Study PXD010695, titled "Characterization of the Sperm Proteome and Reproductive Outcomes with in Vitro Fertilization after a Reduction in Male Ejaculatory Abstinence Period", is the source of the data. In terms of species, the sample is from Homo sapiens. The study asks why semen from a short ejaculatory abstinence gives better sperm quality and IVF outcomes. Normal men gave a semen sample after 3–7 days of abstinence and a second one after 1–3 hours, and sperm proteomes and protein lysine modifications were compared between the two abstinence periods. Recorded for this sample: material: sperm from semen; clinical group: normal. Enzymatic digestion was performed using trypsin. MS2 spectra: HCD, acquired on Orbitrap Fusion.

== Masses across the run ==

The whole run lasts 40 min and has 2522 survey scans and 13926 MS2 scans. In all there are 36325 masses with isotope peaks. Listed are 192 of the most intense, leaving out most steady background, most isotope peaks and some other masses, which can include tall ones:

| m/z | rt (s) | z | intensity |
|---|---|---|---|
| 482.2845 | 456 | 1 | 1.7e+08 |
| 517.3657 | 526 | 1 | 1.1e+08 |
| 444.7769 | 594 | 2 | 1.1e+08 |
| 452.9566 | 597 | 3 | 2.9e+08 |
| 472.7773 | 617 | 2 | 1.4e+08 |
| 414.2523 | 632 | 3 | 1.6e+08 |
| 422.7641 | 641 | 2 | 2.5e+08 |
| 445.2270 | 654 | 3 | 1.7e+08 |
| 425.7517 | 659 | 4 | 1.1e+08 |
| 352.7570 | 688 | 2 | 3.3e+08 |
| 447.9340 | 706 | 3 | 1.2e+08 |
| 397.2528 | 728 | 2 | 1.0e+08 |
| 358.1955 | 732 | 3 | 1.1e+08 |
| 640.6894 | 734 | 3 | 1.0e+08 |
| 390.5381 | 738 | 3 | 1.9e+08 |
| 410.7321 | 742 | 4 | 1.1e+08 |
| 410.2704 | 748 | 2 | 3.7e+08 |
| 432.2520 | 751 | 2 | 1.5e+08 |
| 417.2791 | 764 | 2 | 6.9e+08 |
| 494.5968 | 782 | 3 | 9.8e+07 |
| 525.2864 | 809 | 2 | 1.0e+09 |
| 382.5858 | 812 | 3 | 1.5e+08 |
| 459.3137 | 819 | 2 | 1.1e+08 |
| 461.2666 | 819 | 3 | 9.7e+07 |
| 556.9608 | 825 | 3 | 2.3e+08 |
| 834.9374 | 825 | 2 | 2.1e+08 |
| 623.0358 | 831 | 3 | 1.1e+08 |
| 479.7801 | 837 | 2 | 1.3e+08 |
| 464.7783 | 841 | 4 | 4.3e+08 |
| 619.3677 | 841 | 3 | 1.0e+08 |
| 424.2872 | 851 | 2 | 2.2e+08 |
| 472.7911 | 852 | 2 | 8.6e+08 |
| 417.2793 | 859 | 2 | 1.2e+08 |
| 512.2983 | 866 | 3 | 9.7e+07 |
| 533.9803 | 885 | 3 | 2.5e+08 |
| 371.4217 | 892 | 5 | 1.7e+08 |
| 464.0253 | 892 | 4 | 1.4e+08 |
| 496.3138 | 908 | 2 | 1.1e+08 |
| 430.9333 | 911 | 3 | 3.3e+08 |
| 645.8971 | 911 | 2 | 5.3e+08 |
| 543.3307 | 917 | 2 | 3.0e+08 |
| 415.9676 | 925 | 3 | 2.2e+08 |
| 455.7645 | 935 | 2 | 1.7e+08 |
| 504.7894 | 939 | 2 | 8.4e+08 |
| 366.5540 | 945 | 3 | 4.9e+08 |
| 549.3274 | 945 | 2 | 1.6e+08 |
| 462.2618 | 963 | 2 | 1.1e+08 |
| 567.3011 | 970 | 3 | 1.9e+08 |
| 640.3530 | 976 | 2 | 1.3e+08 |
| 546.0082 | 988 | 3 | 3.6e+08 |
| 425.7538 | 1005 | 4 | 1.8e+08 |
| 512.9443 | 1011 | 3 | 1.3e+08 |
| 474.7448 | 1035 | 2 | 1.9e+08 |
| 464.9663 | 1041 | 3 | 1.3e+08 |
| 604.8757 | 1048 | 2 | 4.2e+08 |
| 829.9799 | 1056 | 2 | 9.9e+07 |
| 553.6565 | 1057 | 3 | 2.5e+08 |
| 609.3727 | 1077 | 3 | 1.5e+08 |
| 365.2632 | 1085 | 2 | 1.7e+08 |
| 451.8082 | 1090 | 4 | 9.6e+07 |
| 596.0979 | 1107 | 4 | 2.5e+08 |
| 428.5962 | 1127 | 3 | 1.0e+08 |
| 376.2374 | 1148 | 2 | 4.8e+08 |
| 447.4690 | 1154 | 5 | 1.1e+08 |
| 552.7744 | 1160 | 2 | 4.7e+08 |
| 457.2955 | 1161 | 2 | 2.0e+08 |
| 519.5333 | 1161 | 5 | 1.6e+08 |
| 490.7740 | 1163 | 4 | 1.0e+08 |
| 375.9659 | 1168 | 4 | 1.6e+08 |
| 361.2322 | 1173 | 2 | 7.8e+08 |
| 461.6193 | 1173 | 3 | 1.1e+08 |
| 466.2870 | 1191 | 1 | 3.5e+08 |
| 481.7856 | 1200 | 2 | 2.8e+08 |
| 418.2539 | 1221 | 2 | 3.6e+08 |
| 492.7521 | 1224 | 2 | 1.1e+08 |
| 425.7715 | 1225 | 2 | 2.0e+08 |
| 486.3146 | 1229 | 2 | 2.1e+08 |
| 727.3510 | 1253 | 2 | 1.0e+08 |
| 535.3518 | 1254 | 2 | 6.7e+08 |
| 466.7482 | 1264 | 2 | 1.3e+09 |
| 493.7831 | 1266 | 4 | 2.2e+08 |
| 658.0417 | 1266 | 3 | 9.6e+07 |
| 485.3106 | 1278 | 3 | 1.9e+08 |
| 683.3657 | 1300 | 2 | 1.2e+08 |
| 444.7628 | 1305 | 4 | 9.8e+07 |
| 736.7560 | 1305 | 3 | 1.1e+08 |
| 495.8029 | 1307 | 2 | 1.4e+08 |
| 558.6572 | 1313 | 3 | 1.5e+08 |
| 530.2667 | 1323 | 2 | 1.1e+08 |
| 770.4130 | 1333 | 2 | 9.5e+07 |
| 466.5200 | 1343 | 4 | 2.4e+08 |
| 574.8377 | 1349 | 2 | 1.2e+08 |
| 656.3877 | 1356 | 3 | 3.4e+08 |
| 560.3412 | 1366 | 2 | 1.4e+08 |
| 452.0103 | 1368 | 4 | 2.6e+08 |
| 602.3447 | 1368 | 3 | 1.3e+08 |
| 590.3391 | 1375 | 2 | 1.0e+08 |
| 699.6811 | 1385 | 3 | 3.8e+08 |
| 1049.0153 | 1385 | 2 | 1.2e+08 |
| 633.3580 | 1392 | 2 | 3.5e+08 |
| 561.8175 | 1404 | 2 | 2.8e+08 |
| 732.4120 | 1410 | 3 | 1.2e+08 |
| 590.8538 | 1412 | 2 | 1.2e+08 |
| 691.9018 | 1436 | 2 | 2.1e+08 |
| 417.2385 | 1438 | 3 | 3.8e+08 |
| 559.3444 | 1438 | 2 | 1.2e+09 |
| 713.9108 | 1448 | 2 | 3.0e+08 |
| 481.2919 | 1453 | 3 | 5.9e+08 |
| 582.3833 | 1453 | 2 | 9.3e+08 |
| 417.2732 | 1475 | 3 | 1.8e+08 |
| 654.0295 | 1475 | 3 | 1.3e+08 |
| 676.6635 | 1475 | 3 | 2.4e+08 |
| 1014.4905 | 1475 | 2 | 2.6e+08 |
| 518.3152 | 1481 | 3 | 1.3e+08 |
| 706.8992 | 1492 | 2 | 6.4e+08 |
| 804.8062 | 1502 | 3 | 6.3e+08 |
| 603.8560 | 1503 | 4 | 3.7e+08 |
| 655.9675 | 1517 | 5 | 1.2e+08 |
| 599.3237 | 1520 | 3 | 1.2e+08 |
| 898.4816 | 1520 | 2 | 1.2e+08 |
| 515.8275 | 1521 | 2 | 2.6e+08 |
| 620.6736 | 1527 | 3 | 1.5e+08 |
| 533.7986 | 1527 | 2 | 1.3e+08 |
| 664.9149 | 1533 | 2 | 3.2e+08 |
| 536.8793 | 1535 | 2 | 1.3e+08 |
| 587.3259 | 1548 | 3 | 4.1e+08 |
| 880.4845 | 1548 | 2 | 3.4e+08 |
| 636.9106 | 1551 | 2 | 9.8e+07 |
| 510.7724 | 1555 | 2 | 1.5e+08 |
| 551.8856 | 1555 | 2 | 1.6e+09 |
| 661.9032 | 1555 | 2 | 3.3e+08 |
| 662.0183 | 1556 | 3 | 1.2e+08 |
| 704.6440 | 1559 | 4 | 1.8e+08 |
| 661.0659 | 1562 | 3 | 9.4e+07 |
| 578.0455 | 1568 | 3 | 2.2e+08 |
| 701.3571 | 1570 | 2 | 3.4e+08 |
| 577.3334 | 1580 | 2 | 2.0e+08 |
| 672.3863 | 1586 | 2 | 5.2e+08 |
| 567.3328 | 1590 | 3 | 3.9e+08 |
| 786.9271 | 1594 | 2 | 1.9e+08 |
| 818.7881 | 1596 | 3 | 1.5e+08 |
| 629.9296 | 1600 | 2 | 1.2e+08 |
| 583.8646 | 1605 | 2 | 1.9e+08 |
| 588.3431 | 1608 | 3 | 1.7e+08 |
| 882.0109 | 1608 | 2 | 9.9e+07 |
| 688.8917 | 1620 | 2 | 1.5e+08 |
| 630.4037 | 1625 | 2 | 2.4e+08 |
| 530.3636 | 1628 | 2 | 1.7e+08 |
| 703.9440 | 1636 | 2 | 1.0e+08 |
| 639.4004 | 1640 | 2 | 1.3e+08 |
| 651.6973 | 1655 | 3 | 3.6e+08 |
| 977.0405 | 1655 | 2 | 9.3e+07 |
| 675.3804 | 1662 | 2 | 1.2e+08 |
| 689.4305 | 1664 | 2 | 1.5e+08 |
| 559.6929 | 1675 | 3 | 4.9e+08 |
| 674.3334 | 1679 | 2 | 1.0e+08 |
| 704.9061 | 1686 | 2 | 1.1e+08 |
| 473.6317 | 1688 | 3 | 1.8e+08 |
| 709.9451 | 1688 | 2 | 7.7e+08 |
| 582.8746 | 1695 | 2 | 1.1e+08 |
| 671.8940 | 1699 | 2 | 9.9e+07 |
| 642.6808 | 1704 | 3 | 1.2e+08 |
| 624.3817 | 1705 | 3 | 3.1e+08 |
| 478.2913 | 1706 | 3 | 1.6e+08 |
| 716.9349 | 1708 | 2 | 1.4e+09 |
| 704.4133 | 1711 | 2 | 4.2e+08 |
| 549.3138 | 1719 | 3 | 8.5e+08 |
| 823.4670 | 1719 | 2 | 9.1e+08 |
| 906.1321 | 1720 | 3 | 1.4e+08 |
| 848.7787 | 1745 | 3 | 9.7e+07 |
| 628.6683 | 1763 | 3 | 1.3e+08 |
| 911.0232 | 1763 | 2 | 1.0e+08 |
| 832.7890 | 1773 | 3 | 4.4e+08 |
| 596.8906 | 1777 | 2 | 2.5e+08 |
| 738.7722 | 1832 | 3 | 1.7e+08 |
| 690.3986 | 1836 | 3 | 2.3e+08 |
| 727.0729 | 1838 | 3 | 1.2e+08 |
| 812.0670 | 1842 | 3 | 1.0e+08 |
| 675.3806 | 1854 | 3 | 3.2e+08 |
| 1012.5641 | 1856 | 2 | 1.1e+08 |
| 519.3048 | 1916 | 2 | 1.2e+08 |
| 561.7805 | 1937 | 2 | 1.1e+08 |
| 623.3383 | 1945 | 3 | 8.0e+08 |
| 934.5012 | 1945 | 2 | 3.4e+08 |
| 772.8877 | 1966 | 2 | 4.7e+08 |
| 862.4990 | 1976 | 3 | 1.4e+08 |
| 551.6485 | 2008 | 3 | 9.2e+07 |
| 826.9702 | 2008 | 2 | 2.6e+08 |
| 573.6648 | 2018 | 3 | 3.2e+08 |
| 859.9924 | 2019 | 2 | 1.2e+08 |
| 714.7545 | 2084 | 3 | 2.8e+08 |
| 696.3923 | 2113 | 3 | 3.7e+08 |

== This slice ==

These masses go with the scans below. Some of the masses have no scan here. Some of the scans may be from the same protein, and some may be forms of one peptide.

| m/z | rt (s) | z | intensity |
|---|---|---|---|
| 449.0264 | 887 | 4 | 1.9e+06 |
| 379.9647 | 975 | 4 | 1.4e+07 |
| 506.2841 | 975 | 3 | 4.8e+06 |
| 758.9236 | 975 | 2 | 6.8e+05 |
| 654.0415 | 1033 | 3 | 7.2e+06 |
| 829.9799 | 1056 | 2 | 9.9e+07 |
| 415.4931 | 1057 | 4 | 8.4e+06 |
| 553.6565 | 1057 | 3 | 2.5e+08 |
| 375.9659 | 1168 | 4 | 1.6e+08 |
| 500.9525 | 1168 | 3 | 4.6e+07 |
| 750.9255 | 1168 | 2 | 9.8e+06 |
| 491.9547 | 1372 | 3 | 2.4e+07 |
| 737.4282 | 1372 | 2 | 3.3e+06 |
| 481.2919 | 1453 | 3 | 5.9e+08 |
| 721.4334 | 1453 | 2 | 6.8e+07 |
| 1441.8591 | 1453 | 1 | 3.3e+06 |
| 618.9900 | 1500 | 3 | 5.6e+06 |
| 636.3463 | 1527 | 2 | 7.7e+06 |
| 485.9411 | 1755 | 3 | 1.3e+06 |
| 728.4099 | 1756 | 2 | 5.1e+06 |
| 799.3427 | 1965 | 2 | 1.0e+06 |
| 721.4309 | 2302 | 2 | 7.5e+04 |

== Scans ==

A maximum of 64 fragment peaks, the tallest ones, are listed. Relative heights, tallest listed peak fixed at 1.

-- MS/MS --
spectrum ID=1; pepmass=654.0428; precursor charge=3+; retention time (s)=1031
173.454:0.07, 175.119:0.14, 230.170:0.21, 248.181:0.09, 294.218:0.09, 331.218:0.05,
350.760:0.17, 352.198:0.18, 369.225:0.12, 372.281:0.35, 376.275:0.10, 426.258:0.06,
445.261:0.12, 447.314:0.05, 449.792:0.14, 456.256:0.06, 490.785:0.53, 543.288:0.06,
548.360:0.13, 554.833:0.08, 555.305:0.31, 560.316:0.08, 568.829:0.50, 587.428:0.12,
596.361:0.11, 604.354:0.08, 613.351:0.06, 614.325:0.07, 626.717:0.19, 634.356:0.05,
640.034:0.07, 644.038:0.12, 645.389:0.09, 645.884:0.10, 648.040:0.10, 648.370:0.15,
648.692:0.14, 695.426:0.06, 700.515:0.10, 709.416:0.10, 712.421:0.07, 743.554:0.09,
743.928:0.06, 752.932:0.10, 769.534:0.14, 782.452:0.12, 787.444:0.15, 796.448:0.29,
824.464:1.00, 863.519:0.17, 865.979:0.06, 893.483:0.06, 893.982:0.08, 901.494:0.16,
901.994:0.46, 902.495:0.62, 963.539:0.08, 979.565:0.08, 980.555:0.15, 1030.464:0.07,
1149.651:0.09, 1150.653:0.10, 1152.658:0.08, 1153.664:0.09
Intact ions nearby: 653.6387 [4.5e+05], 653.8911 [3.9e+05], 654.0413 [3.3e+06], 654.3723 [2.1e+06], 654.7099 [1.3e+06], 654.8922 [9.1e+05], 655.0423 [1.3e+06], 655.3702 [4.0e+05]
Ranking: {"[TMT6plex]-K[TMT6plex]LC[Trioxidation]ERPLASSPPR": "high, 90%"}
What each peak is: 824.464 is y_8 | 568.829 is b_5^2 | 555.305 is y_10^2 | 796.448 is b_10^2 | 230.170 is intact tag | 352.198 is y_3-NH3 | 350.760 is b_2^2 | 787.444 is b_10-H2O^2 | 980.555 is b_4 | 648.370 is precursor-NH3^3 | 175.119 is y_1 | 369.225 is y_3 | 587.428 is b_1 | 700.515 is b_2 | 648.040 is precursor-H2O^3 | 752.932 is b_9^2 | 709.416 is b_8^2 | 294.218 is b_1^2 | 560.316 is b_5-NH3^2 | 614.325 is y_6 | 543.288 is y_5 | 426.258 is b_3^2 | 743.928 is b_9-H2O^2 | 456.256 is y_4

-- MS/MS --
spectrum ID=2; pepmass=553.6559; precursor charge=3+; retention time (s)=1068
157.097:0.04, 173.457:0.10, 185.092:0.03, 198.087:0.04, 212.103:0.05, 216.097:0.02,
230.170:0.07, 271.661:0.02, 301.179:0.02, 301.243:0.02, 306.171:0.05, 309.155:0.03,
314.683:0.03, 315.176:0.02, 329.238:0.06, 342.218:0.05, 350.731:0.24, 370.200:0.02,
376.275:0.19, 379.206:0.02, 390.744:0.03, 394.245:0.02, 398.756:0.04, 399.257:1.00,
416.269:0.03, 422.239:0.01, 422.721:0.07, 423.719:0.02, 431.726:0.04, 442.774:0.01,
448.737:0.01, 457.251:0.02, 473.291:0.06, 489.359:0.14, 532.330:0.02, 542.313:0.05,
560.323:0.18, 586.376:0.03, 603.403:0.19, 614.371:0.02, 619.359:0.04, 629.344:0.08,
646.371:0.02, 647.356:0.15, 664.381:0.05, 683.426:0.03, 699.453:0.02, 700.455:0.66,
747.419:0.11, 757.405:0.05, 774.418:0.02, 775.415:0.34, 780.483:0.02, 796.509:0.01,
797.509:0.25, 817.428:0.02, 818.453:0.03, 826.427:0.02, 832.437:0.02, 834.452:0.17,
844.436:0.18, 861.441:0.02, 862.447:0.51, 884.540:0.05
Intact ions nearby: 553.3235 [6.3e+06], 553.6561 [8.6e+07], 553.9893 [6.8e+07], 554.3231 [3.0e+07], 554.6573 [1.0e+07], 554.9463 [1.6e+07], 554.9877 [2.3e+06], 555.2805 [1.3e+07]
Ranking: {"[TMT6plex]-VSGSSQSPPNLK[TMT6plex]": "very high, 99%"}
What each peak is: 399.257 is y_5^2 | 700.455 is y_4 | 862.447 is b_7 | 775.415 is b_6 | 797.509 is y_5 | 350.731 is y_4^2 | 376.275 is y_1 | 603.403 is y_3 | 844.436 is b_7-H2O | 560.323 is b_4 | 834.452 is a_7 | 647.356 is b_5 | 489.359 is y_2 | 747.419 is a_6 | 629.344 is b_5-H2O | 230.170 is intact tag | 473.291 is b_3 | 329.238 is b_1 | 542.313 is b_4-H2O | 884.540 is y_6 | 212.103 is int PN | 757.405 is b_6-H2O | 342.218 is y_4-NH3^2 | 198.087 is int SQ-H2O | 619.359 is a_5 | 157.097 is int SP-CO | 309.155 is int PPN | 683.426 is y_4-NH3 | 185.092 is int SP | 416.269 is b_2 | 390.744 is y_5-NH3^2 | 586.376 is y_3-NH3 | 216.097 is int SQ | 532.330 is a_4 | 780.483 is y_5-NH3 | 301.243 is a_1 | 422.239 is int PPNL | 442.774 is y_6^2

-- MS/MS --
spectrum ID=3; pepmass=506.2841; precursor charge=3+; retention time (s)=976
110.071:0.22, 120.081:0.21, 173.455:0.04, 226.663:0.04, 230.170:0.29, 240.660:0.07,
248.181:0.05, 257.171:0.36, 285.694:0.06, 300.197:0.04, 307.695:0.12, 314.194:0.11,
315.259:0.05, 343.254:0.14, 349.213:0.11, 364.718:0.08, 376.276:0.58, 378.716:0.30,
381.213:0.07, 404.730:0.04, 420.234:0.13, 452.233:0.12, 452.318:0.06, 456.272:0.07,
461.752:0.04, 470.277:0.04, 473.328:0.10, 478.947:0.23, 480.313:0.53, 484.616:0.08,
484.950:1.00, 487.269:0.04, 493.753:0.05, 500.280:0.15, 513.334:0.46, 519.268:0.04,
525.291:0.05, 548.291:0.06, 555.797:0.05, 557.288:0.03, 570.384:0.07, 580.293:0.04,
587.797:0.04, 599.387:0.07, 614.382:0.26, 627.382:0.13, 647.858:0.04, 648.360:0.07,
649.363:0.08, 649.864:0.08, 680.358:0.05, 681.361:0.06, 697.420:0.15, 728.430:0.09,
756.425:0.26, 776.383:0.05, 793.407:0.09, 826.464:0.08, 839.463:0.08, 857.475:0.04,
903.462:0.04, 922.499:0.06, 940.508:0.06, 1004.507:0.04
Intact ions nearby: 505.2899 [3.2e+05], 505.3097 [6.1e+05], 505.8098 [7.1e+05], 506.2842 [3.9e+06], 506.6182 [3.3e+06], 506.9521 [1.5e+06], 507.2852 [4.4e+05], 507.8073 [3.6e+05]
Ranking: {"[TMT6plex]-LHFEM[Oxidation]THK[TMT6plex]": "very high, 99%"}
What each peak is: 484.950 is precursor-CH4SO^3 | 376.276 is y_1 | 480.313 is b_2 | 513.334 is y_2 | 257.171 is y_2^2 | 378.716 is b_4^2 | 230.170 is intact tag | 756.425 is b_4 | 614.382 is y_3 | 110.071 is immonium H | 120.081 is immonium F | 697.420 is y_4-CH4SO | 500.280 is precursor-H2O^3 | 343.254 is b_1 | 627.382 is b_3 | 307.695 is y_3^2 | 452.233 is b_5^2 | 349.213 is y_4-CH4SO^2 | 314.194 is b_3^2 | 728.430 is a_4 | 839.463 is b_5-CH4SO | 826.464 is y_5-CH4SO | 240.660 is b_2^2 | 599.387 is a_3 | 381.213 is y_4^2 | 940.508 is b_6-CH4SO | 452.318 is a_2 | 315.259 is a_1 | 555.797 is y_7-CH4SO^2 | 493.753 is b_6-H2O^2 | 903.462 is b_5 | 487.269 is y_6-CH4SO^2 | 587.797 is y_7^2 | 519.268 is y_6^2 | 1004.507 is b_6

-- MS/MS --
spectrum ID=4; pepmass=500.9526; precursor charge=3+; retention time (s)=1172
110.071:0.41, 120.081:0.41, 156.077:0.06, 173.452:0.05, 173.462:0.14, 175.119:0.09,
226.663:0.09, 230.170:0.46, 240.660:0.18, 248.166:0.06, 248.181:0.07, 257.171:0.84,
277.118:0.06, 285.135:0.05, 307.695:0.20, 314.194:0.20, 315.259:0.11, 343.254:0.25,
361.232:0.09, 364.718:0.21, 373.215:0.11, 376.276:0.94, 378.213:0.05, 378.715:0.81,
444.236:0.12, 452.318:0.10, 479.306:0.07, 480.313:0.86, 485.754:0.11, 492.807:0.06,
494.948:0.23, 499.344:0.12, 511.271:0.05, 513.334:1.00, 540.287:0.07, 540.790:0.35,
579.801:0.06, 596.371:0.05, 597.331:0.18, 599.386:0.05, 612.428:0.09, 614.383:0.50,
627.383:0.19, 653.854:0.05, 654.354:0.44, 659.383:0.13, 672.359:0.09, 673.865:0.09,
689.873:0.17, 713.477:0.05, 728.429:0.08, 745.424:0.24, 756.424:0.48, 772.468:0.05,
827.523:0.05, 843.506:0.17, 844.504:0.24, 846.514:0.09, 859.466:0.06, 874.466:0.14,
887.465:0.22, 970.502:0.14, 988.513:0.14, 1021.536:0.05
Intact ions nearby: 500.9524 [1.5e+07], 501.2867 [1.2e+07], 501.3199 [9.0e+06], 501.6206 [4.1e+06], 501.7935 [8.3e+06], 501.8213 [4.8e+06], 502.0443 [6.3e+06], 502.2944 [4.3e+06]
Compared with scan 3, this peptide measures about 15.99 Da lighter. Recurring here: scan 3's b_3^2, b_4, b_4^2, y_1, y_2, y_2^2, y_3 and y_3^2. Moved by the same mass, divided by the ion's charge: scan 3's b_5 to 887.465, b_5^2 to 444.236, b_6 to 988.513, y_4^2 to 373.215, y_6^2 to 511.271.
Ranking: {"[TMT6plex]-LHFEMTHK[TMT6plex]": "very high, 99%"}
What each peak is: 513.334 is y_2 | 376.276 is y_1 | 480.313 is b_2 | 257.171 is y_2^2 | 378.715 is b_4^2 | 614.383 is y_3 | 756.424 is b_4 | 230.170 is intact tag | 110.071 is immonium H | 120.081 is immonium F | 343.254 is b_1 | 745.424 is y_4 | 494.948 is precursor-H2O^3 | 887.465 is b_5 | 314.194 is b_3^2 | 307.695 is y_3^2 | 627.383 is b_3 | 240.660 is b_2^2 | 970.502 is b_6-H2O | 988.513 is b_6 | 874.466 is y_5 | 444.236 is b_5^2 | 315.259 is a_1 | 373.215 is y_4^2 | 485.754 is b_6-H2O^2 | 452.318 is a_2 | 728.429 is a_4 | 277.118 is int FE | 579.801 is y_7^2 | 859.466 is a_5 | 596.371 is y_3-H2O | 599.386 is a_3 | 1021.536 is y_6 | 511.271 is y_6^2 | 285.135 is int HF

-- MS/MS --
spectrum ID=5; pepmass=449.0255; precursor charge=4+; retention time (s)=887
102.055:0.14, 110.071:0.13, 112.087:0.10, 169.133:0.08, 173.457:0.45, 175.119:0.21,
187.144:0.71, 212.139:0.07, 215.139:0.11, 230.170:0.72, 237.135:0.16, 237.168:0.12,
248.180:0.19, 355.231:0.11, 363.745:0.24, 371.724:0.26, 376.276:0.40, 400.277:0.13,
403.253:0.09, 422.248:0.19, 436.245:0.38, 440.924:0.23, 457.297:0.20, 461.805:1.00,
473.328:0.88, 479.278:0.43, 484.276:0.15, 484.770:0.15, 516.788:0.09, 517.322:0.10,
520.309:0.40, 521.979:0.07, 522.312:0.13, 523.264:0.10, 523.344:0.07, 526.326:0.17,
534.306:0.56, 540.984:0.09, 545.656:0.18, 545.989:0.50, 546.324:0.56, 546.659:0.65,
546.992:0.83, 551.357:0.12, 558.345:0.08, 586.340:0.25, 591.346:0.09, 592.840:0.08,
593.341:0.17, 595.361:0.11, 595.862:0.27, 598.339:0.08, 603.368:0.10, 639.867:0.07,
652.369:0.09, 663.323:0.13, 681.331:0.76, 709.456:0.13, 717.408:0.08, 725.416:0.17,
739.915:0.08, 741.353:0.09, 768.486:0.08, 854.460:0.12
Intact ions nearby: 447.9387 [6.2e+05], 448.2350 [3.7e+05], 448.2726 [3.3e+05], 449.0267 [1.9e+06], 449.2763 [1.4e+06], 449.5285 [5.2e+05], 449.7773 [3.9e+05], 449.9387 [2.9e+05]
Ranking: {"[TMT6plex]-LGGEREPVPRPK[TMT6plex]": "very high, 99%"}
What each peak is: 461.805 is y_6^2 | 473.328 is y_2 | 230.170 is intact tag | 534.306 is b_8^2 | 376.276 is y_1 | 436.245 is b_6^2 | 595.862 is y_8-NH3^2 | 371.724 is b_5^2 | 586.340 is b_4 | 363.745 is y_4^2 | 440.924 is b_10^3 | 457.297 is b_3 | 725.416 is b_5-NH3 | 526.326 is y_7^2 | 484.770 is b_7^2 | 102.055 is immonium E | 709.456 is y_4-NH3 | 400.277 is b_2 | 237.168 is y_2^2 | 854.460 is b_6-NH3 | 355.231 is y_4-NH3^2 | 112.087 is immonium R-NH3 | 517.322 is y_7-H2O^2 | 652.369 is b_10-NH3^2 | 403.253 is y_8^3 | 717.408 is y_11-NH3^2 | 558.345 is a_4

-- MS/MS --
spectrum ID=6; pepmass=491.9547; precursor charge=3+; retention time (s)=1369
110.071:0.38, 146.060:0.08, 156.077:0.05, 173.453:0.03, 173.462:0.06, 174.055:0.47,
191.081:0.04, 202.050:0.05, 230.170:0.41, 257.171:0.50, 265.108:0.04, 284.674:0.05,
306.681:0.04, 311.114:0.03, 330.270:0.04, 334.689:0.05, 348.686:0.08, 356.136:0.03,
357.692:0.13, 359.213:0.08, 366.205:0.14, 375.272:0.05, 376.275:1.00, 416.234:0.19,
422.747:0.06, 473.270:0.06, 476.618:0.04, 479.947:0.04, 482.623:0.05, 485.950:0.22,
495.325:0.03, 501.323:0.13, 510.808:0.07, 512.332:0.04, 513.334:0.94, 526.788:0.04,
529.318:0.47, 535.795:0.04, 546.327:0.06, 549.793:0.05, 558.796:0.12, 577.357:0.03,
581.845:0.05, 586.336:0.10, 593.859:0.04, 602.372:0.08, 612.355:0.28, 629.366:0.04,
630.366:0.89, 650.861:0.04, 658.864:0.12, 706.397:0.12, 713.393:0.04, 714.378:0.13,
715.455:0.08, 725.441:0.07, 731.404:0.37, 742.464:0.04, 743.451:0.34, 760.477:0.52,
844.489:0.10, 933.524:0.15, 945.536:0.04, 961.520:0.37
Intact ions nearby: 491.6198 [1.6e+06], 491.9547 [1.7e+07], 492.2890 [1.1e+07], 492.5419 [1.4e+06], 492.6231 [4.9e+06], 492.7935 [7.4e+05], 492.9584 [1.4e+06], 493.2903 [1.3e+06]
Ranking: {"[TMT6plex]-EGLTLW[Dioxidation]HK[TMT6plex]": "high, 90%"}
What each peak is: 376.275 is y_1 | 513.334 is y_2 | 630.366 is b_4 | 257.171 is y_2^2 | 529.318 is b_3 | 230.170 is intact tag | 110.071 is immonium H | 961.520 is b_6 | 731.404 is y_3 | 743.451 is b_5 | 612.355 is b_4-H2O | 485.950 is precursor-H2O^3 | 416.234 is b_2 | 933.524 is a_6 | 366.205 is y_3^2 | 357.692 is y_3-NH3^2 | 501.323 is a_3 | 714.378 is y_3-NH3 | 844.489 is y_4 | 602.372 is a_4 | 715.455 is a_5 | 359.213 is b_1 | 725.441 is b_5-H2O | 422.747 is y_4^2 | 473.270 is y_5^2 | 549.793 is b_7^2 | 713.393 is y_3-H2O | 945.536 is y_5 | 495.325 is y_2-H2O | 356.136 is int W[Dioxidation]H

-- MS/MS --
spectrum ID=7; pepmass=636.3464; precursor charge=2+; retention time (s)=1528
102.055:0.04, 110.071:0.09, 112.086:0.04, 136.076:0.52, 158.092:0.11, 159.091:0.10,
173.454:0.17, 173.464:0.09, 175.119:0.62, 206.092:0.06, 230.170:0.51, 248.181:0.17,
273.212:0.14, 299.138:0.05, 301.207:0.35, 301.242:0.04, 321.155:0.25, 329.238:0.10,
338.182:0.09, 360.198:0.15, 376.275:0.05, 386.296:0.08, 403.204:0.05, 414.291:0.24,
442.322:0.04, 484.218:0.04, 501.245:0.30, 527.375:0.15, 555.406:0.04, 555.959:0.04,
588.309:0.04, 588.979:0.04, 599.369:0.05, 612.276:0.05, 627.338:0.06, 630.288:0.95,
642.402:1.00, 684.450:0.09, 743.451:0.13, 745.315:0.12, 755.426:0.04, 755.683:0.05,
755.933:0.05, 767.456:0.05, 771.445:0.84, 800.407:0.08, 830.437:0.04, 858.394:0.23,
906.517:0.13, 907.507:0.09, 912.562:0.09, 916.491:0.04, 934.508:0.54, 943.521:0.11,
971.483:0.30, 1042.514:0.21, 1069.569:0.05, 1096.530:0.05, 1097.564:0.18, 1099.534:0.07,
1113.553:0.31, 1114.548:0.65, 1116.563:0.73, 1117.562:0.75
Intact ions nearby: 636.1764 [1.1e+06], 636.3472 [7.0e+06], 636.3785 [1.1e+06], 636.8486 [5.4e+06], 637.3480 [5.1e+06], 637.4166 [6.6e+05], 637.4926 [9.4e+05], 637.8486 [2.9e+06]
Ranking: {"[TMT6plex]-AILDEYYR": "very high, 99%"}
What each peak is: 642.402 is b_4 | 630.288 is y_4 | 771.445 is b_5 | 175.119 is y_1 | 934.508 is b_6 | 136.076 is immonium Y | 230.170 is intact tag | 301.207 is b_1 | 971.483 is y_7 | 501.245 is y_3 | 321.155 is y_2-NH3 | 414.291 is b_2 | 858.394 is y_6 | 1097.564 is b_7 | 527.375 is b_3 | 273.212 is a_1 | 906.517 is a_6 | 743.451 is a_5 | 745.315 is y_5 | 158.092 is y_1-NH3 | 338.182 is y_2 | 386.296 is a_2 | 627.338 is precursor-H2O^2 | 1069.569 is a_7 | 612.276 is y_4-H2O | 484.218 is y_3-NH3 | 916.491 is b_6-H2O | 102.055 is immonium E | 112.086 is immonium R-NH3
Probable second peptide in the scan: [TMT6plex]-VILEIDNAR (2+, m/z 636.38): 360.198 is y_3 | 442.322 is b_2 | 555.406 is b_3 | 588.309 is y_5 | 684.450 is b_4 | 830.437 is y_7 | 912.562 is b_6 | 943.521 is y_8

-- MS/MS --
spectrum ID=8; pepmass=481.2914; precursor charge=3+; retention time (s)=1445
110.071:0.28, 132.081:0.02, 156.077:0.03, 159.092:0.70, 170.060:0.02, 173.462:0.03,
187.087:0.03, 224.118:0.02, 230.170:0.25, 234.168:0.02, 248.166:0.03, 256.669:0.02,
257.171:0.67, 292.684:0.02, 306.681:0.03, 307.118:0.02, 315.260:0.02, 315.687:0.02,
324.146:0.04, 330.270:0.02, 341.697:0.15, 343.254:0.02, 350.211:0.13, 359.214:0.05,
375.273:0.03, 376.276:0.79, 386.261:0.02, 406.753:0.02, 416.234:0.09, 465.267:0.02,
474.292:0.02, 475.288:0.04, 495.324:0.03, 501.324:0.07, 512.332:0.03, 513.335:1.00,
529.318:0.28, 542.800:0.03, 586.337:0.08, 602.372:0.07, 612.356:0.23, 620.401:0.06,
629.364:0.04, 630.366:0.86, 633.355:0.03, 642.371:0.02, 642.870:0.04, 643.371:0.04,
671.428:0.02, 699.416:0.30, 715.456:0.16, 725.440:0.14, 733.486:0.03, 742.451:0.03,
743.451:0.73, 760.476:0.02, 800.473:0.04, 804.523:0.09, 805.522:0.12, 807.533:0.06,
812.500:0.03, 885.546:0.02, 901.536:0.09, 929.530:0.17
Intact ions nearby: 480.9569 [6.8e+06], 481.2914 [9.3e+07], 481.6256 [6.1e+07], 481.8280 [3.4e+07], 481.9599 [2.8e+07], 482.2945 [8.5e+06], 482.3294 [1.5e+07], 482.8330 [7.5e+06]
Against scan 6, this peptide measures about 31.99 Da lighter. Shared peaks include that scan's b_1, b_2, b_3, b_4, b_5, y_1, y_2 and y_2^2. Shifted by that mass, divided by the ion's charge: scan 6's b_6 to 929.530, y_3 to 699.416, y_3^2 to 350.211, y_4 to 812.500, y_4^2 to 406.753.
Ranking: {"[TMT6plex]-EGLTLWHK[TMT6plex]": "very high, 99%"}
What each peak is: 513.335 is y_2 | 630.366 is b_4 | 376.276 is y_1 | 743.451 is b_5 | 159.092 is immonium W | 257.171 is y_2^2 | 699.416 is y_3 | 529.318 is b_3 | 110.071 is immonium H | 230.170 is intact tag | 612.356 is b_4-H2O | 929.530 is b_6 | 715.456 is a_5 | 341.697 is y_3-NH3^2 | 725.440 is b_5-H2O | 350.211 is y_3^2 | 901.536 is a_6 | 416.234 is b_2 | 501.324 is a_3 | 602.372 is a_4 | 359.214 is b_1 | 475.288 is precursor-H2O^3 | 324.146 is int WH | 812.500 is y_4 | 495.324 is y_2-H2O | 406.753 is y_4^2

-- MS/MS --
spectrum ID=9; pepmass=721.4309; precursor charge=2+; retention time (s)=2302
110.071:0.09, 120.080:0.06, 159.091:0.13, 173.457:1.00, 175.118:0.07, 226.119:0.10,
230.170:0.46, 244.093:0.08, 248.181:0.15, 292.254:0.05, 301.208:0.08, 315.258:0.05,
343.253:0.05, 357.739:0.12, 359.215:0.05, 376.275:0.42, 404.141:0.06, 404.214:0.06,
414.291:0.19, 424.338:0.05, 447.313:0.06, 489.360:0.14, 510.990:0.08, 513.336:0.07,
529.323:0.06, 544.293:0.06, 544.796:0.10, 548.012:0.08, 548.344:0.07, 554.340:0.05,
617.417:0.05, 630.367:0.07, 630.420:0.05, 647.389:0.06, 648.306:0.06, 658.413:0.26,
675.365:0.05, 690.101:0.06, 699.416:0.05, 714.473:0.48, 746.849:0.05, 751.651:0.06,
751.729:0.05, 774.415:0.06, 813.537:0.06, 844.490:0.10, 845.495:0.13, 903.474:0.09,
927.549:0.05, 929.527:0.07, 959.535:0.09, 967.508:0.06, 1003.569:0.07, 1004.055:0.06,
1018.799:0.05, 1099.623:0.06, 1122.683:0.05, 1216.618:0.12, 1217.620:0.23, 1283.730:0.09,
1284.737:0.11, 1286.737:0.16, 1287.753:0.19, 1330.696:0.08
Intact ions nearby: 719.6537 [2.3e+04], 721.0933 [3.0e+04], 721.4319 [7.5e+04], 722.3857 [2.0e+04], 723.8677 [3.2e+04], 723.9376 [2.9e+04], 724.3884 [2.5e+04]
Same neutral mass as scan 8, in a different charge state, but 14 min later. The peaks in common include that scan's b_1, b_3, b_4, b_6, y_1, y_2 and y_3.
Ranking: {"[TMT6plex]-EGLTLWHK[TMT6plex]": "high, 90%"}
What each peak is: 230.170 is intact tag | 376.275 is y_1 | 159.091 is immonium W | 110.071 is immonium H | 929.527 is b_6 | 630.367 is b_4 | 513.336 is y_2 | 529.323 is b_3 | 359.215 is b_1 | 699.416 is y_3

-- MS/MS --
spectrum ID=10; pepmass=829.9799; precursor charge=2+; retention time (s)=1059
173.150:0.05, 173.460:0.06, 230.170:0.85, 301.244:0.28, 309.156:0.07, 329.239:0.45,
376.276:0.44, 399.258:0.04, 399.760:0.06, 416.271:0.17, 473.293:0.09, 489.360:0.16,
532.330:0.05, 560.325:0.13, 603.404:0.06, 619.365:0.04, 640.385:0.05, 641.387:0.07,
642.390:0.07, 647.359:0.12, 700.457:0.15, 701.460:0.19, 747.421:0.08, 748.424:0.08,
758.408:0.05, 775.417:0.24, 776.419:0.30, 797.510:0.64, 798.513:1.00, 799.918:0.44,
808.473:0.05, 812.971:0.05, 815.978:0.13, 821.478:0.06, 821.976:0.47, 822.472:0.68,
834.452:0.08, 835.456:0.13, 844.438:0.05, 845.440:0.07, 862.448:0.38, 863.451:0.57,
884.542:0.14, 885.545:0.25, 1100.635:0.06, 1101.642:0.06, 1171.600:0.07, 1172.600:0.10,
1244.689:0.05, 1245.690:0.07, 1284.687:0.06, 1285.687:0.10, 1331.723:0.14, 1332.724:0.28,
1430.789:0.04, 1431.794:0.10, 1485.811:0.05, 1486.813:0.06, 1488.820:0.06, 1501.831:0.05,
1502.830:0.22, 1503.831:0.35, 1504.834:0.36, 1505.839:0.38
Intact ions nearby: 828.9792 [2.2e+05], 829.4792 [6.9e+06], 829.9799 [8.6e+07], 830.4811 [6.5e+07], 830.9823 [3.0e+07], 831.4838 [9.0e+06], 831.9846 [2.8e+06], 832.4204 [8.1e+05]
Same neutral mass as scan 2, in a different charge state and at about the same time. Recurring here: scan 2's b_6, b_7, y_1, y_2, y_3, y_4, y_5 and y_6.
Ranking: {"[TMT6plex]-VSGSSQSPPNLK[TMT6plex]": "very high, 99%"}
What each peak is: 230.170 is intact tag | 797.510 is y_5 | 329.239 is b_1 | 376.276 is y_1 | 862.448 is b_7 | 301.244 is a_1 | 775.417 is b_6 | 416.271 is b_2 | 489.360 is y_2 | 700.457 is y_4 | 884.542 is y_6 | 560.325 is b_4 | 647.359 is b_5 | 473.293 is b_3 | 834.452 is a_7 | 747.421 is a_6 | 309.156 is int PPN | 603.404 is y_3 | 844.438 is b_7-H2O | 532.330 is a_4 | 619.365 is a_5

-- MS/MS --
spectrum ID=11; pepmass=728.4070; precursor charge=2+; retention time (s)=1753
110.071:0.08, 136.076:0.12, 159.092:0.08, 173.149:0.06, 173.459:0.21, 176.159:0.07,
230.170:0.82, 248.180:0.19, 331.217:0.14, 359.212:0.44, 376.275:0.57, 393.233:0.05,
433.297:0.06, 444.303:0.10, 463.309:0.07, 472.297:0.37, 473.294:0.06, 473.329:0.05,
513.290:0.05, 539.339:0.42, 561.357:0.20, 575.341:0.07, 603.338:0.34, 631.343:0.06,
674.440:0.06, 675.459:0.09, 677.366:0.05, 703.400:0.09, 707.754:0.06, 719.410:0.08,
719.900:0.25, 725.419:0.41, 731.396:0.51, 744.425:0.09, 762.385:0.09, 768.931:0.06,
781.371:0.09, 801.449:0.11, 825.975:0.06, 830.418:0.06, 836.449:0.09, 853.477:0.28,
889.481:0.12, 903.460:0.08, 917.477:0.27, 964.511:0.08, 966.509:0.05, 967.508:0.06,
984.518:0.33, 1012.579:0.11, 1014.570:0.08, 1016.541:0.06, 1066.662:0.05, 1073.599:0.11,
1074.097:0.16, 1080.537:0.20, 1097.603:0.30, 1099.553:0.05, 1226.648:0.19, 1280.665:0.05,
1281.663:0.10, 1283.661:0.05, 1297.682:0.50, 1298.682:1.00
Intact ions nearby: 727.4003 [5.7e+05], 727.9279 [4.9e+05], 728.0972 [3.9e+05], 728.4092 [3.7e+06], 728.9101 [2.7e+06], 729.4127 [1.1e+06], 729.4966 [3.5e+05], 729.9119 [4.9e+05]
Ranking: {"[TMT6plex]-ELMQWYK[TMT6plex]": "very high, 99%"}
What each peak is: 230.170 is intact tag | 376.275 is y_1 | 731.396 is b_4 | 359.212 is b_1 | 539.339 is y_2 | 725.419 is y_3 | 472.297 is b_2 | 603.338 is b_3 | 984.518 is y_5 | 1097.603 is y_6 | 853.477 is y_4 | 917.477 is b_5 | 719.900 is precursor-NH3^2 | 1080.537 is b_6 | 331.217 is a_1 | 889.481 is a_5 | 136.076 is immonium Y | 444.303 is a_2 | 703.400 is a_4 | 836.449 is y_4-NH3 | 159.092 is immonium W | 575.341 is a_3

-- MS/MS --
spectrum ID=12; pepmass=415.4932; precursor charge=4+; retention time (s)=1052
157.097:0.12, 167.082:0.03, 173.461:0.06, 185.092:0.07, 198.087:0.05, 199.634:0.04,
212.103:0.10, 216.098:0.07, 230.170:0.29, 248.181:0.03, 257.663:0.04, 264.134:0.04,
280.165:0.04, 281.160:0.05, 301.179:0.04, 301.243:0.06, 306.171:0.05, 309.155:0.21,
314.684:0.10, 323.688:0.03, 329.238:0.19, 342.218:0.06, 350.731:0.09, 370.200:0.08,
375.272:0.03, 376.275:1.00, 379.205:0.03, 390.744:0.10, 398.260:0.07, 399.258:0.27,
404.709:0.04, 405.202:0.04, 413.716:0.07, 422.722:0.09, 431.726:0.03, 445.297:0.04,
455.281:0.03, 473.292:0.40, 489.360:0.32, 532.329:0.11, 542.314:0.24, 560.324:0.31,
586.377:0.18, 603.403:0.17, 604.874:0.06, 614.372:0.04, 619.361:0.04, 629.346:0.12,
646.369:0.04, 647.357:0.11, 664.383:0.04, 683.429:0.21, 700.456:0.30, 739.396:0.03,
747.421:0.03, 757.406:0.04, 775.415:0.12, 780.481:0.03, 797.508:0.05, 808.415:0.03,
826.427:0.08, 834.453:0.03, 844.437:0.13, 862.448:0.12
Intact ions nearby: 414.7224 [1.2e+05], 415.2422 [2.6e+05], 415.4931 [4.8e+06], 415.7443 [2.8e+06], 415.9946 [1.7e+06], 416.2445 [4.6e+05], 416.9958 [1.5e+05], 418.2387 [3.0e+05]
Same neutral mass as scan 10, in a different charge state and at about the same time. The peaks in common include scan 10's b_5, b_6, b_7, y_1, y_2, y_3, y_4 and y_5.
Ranking: {"[TMT6plex]-VSGSSQSPPNLK[TMT6plex]": "very high, 99%"}
What each peak is: 376.275 is y_1 | 473.292 is b_3 | 489.360 is y_2 | 560.324 is b_4 | 700.456 is y_4 | 230.170 is intact tag | 399.258 is y_5^2 | 542.314 is b_4-H2O | 309.155 is int PPN | 683.429 is y_4-NH3 | 329.238 is b_1 | 586.377 is y_3-NH3 | 603.403 is y_3 | 844.437 is b_7-H2O | 862.448 is b_7 | 775.415 is b_6 | 629.346 is b_5-H2O | 157.097 is int SP-CO | 647.357 is b_5 | 532.329 is a_4 | 212.103 is int PN | 390.744 is y_5-NH3^2 | 350.731 is y_4^2 | 398.260 is b_2-H2O | 216.098 is int SQ | 185.092 is int SP | 301.243 is a_1 | 342.218 is y_4-NH3^2 | 198.087 is int SQ-H2O | 797.508 is y_5 | 445.297 is a_3 | 619.361 is a_5 | 757.406 is b_6-H2O | 455.281 is b_3-H2O | 834.453 is a_7 | 167.082 is int SP-H2O | 747.421 is a_6 | 780.481 is y_5-NH3

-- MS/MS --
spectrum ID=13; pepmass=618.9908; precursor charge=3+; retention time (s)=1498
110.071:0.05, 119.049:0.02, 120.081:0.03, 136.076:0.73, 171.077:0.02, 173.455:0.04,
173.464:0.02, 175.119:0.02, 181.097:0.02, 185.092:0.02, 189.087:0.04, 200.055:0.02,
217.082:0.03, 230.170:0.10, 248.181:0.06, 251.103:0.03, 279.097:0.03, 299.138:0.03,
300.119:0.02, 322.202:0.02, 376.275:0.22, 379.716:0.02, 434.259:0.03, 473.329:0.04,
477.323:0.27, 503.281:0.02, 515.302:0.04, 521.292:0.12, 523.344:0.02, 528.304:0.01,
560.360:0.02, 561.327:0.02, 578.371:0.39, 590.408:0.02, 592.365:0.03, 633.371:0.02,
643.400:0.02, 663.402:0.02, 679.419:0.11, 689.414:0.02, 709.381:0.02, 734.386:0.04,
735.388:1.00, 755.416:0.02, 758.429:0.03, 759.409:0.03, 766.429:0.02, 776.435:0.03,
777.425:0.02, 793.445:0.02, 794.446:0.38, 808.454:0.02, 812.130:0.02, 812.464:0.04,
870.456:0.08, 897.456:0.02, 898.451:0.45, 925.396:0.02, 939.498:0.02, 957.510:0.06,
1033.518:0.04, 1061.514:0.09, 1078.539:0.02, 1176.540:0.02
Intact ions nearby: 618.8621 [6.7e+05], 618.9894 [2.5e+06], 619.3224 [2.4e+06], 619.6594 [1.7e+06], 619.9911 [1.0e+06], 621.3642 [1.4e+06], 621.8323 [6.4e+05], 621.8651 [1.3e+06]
Ranking: {"[TMT6plex]-GFSVDYYN[Deamidated]TTTK[TMT6plex]": "very high, 99%"}
What each peak is: 735.388 is b_5 | 136.076 is immonium Y | 898.451 is b_6 | 578.371 is y_3 | 794.446 is y_5 | 477.323 is y_2 | 376.275 is y_1 | 521.292 is b_3 | 679.419 is y_4 | 230.170 is intact tag | 1061.514 is b_7 | 870.456 is a_6 | 957.510 is y_6 | 1033.518 is a_7 | 189.087 is int N[Deamidated]T-CO | 776.435 is y_5-H2O | 434.259 is b_2 | 279.097 is int DY | 217.082 is int N[Deamidated]T | 251.103 is int DY-CO | 120.081 is immonium F | 777.425 is y_5-NH3 | 1176.540 is b_8 | 503.281 is b_3-H2O | 939.498 is y_6-H2O | 560.360 is y_3-H2O

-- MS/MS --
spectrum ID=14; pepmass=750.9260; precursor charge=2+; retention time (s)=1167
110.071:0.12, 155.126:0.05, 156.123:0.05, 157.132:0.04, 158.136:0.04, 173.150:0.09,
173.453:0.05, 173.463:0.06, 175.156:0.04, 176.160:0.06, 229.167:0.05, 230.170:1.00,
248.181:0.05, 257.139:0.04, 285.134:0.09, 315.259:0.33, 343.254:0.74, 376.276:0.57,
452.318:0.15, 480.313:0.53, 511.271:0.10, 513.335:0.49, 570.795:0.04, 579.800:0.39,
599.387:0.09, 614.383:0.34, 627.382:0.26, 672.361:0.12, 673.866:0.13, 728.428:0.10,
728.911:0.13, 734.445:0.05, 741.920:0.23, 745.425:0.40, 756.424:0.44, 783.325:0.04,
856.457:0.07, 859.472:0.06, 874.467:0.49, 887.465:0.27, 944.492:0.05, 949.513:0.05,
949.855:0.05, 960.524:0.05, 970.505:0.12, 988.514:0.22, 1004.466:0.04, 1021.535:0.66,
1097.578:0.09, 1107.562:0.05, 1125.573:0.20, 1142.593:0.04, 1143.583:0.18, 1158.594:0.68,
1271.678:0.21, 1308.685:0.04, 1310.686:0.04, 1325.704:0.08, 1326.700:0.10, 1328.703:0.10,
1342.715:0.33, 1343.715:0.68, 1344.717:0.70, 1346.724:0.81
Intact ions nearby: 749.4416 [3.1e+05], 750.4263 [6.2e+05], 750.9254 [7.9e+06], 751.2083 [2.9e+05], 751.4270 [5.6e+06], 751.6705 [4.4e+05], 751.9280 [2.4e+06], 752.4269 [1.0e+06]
The same neutral mass as scan 4, in a different charge state and at about the same time. Shared peaks include scan 4's y_1, y_2, y_3, y_4, y_5, y_6, y_6^2 and y_7^2.
Ranking: {"[TMT6plex]-LHFEMTHK[TMT6plex]": "very high, 99%"}
What each peak is: 230.170 is intact tag | 343.254 is b_1 | 1158.594 is y_7 | 1021.535 is y_6 | 376.276 is y_1 | 480.313 is b_2 | 874.467 is y_5 | 513.335 is y_2 | 756.424 is b_4 | 745.425 is y_4 | 579.800 is y_7^2 | 614.383 is y_3 | 315.259 is a_1 | 887.465 is b_5 | 627.382 is b_3 | 741.920 is precursor-H2O^2 | 988.514 is b_6 | 1125.573 is b_7 | 452.318 is a_2 | 110.071 is immonium H | 970.505 is b_6-H2O | 728.428 is a_4 | 511.271 is y_6^2 | 599.387 is a_3 | 1097.578 is a_7 | 285.134 is int HF | 856.457 is y_5-H2O | 859.472 is a_5 | 1107.562 is b_7-H2O | 960.524 is a_6 | 257.139 is int HF-CO | 570.795 is y_7-H2O^2

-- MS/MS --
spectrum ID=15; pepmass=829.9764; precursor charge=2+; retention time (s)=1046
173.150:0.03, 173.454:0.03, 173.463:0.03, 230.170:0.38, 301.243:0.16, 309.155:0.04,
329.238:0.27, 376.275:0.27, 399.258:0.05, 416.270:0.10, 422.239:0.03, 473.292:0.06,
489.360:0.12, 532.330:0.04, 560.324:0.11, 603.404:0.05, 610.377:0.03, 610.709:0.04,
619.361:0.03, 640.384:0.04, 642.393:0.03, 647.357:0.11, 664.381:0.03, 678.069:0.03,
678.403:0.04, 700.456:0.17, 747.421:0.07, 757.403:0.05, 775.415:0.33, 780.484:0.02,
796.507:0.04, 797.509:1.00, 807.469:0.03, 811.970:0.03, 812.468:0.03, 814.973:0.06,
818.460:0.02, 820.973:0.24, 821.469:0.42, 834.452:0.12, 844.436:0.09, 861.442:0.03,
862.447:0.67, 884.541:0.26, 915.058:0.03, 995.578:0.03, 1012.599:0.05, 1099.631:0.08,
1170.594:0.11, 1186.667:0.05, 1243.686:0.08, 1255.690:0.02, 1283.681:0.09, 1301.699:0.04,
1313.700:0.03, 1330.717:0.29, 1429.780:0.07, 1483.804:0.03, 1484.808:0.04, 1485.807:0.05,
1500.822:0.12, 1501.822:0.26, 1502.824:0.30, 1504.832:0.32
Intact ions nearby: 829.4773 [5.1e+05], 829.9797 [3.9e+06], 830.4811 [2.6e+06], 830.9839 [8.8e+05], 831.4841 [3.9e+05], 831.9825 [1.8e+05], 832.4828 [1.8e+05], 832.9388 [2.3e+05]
The same neutral mass as scan 12, in a different charge state and at about the same time. Recurring here: scan 12's b_5, b_6, b_7, y_1, y_2, y_3, y_4 and y_5.
Ranking: {"[TMT6plex]-VSGSSQSPPNLK[TMT6plex]": "very high, 99%"}
What each peak is: 797.509 is y_5 | 862.447 is b_7 | 821.469 is precursor-NH3^2 | 230.170 is intact tag | 775.415 is b_6 | 1330.717 is y_11 | 376.275 is y_1 | 329.238 is b_1 | 884.541 is y_6 | 820.973 is precursor-H2O^2 | 700.456 is y_4 | 301.243 is a_1 | 834.452 is a_7 | 489.360 is y_2 | 560.324 is b_4 | 647.357 is b_5 | 1170.594 is b_10 | 416.270 is b_2 | 844.436 is b_7-H2O | 1283.681 is b_11 | 1243.686 is y_10 | 1099.631 is y_8 | 747.421 is a_6 | 473.292 is b_3 | 603.404 is y_3 | 757.403 is b_6-H2O | 1012.599 is y_7 | 1186.667 is y_9 | 532.330 is a_4 | 309.155 is int PPN | 995.578 is y_7-NH3 | 422.239 is int PPNL | 1313.700 is y_11-NH3 | 619.361 is a_5 | 780.484 is y_5-NH3 | 1255.690 is a_11

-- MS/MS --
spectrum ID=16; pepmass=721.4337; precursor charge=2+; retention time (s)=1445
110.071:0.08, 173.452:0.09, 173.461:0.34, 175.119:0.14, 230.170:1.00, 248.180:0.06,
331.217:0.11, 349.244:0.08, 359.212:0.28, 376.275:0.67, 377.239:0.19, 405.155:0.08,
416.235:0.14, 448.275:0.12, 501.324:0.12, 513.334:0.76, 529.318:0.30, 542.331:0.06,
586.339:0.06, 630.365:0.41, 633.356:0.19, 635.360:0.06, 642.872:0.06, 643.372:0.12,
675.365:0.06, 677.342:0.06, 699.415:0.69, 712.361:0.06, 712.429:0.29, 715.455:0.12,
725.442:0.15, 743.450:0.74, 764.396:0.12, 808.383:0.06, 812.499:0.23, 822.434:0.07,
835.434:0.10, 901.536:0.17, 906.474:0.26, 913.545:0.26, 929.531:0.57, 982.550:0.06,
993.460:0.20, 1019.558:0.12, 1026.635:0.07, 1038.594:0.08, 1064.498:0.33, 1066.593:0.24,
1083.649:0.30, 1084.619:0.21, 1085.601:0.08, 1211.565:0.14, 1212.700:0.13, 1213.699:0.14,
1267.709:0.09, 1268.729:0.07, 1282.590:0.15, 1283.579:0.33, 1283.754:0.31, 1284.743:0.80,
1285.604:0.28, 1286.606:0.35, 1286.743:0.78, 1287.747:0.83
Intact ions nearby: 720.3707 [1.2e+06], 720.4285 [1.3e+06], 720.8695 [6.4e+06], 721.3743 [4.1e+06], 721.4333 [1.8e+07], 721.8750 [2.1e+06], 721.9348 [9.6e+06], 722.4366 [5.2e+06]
Same neutral mass as scan 8, at another charge and at about the same time. Shared peaks include that scan's b_3, b_4, b_5, b_6, y_1, y_2, y_3 and y_4.
Ranking: {"[TMT6plex]-EGLTLWHK[TMT6plex]": "very high, 99%"}
What each peak is: 230.170 is intact tag | 513.334 is y_2 | 743.450 is b_5 | 699.415 is y_3 | 376.275 is y_1 | 929.531 is b_6 | 630.365 is b_4 | 1083.649 is y_7 | 529.318 is b_3 | 712.429 is precursor-H2O^2 | 359.212 is b_1 | 913.545 is y_5 | 1066.593 is b_7 | 812.499 is y_4 | 901.536 is a_6 | 725.442 is b_5-H2O | 416.235 is b_2 | 448.275 is y_5-H2O^2 | 501.324 is a_3 | 715.455 is a_5 | 331.217 is a_1 | 110.071 is immonium H | 1038.594 is a_7 | 1026.635 is y_6 | 542.331 is y_7^2
Probable second peptide in the scan: [TMT6plex]-FAGQMAALC[Carbamidomethyl]SR (2+, m/z 720.87): 175.119 is y_1 | 633.356 is b_4 | 677.342 is y_6 | 764.396 is b_5 | 808.383 is y_7 | 835.434 is b_6 | 906.474 is b_7 | 993.460 is y_9 | 1019.558 is b_8 | 1064.498 is y_10

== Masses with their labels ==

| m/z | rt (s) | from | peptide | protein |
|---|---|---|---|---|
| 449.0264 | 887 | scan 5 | [TMT6plex]-LGGEREPVPRPK[TMT6plex] | CFAP70 |
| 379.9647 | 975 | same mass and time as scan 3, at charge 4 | [TMT6plex]-LHFEM[Oxidation]THK[TMT6plex] | AKAP3 |
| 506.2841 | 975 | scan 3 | [TMT6plex]-LHFEM[Oxidation]THK[TMT6plex] | AKAP3 |
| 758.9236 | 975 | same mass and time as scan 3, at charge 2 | [TMT6plex]-LHFEM[Oxidation]THK[TMT6plex] | AKAP3 |
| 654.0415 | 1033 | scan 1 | [TMT6plex]-K[TMT6plex]LC[Trioxidation]ERPLASSPPR | AKAP3 |
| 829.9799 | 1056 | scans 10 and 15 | [TMT6plex]-VSGSSQSPPNLK[TMT6plex] | AKAP3 |
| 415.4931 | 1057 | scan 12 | [TMT6plex]-VSGSSQSPPNLK[TMT6plex] | AKAP3 |
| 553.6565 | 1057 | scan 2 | [TMT6plex]-VSGSSQSPPNLK[TMT6plex] | AKAP3 |
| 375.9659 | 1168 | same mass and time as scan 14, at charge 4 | [TMT6plex]-LHFEMTHK[TMT6plex] | AKAP3 |
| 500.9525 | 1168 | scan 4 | [TMT6plex]-LHFEMTHK[TMT6plex] | AKAP3 |
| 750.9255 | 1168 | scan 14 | [TMT6plex]-LHFEMTHK[TMT6plex] | AKAP3 |
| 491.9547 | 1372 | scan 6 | [TMT6plex]-EGLTLW[Dioxidation]HK[TMT6plex] | AKAP3 |
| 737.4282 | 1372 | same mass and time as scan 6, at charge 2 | [TMT6plex]-EGLTLW[Dioxidation]HK[TMT6plex] | AKAP3 |
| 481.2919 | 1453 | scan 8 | [TMT6plex]-EGLTLWHK[TMT6plex] | AKAP3 |
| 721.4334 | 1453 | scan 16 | [TMT6plex]-EGLTLWHK[TMT6plex] | AKAP3 |
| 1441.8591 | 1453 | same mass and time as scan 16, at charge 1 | [TMT6plex]-EGLTLWHK[TMT6plex] | AKAP3 |
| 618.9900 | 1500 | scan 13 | [TMT6plex]-GFSVDYYN[Deamidated]TTTK[TMT6plex] | AKAP3 |
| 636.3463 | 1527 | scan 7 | [TMT6plex]-AILDEYYR | CFAP70 |
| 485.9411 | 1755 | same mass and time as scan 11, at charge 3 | [TMT6plex]-ELMQWYK[TMT6plex] | PPP5C |
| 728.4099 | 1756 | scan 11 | [TMT6plex]-ELMQWYK[TMT6plex] | PPP5C |
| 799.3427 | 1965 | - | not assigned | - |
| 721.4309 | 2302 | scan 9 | [TMT6plex]-EGLTLWHK[TMT6plex] | AKAP3 |

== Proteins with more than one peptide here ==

- Scans 1, 2, 3, 4, 6, 8, 9, 10, 12, 13, 14, 15 and 16: 5 peptides of A-kinase anchor protein 3 (AKAP3, O75969). These scans cover residues 80-91, 97-104, 202-213, 456-463 and 627-639 of its 853 residues.
- Scans 5 and 7: 2 peptides of Cilia- and flagella-associated protein 70 (CFAP70, Q5T0N1). These scans cover residues 217-228 and 524-531 of its 1121 residues.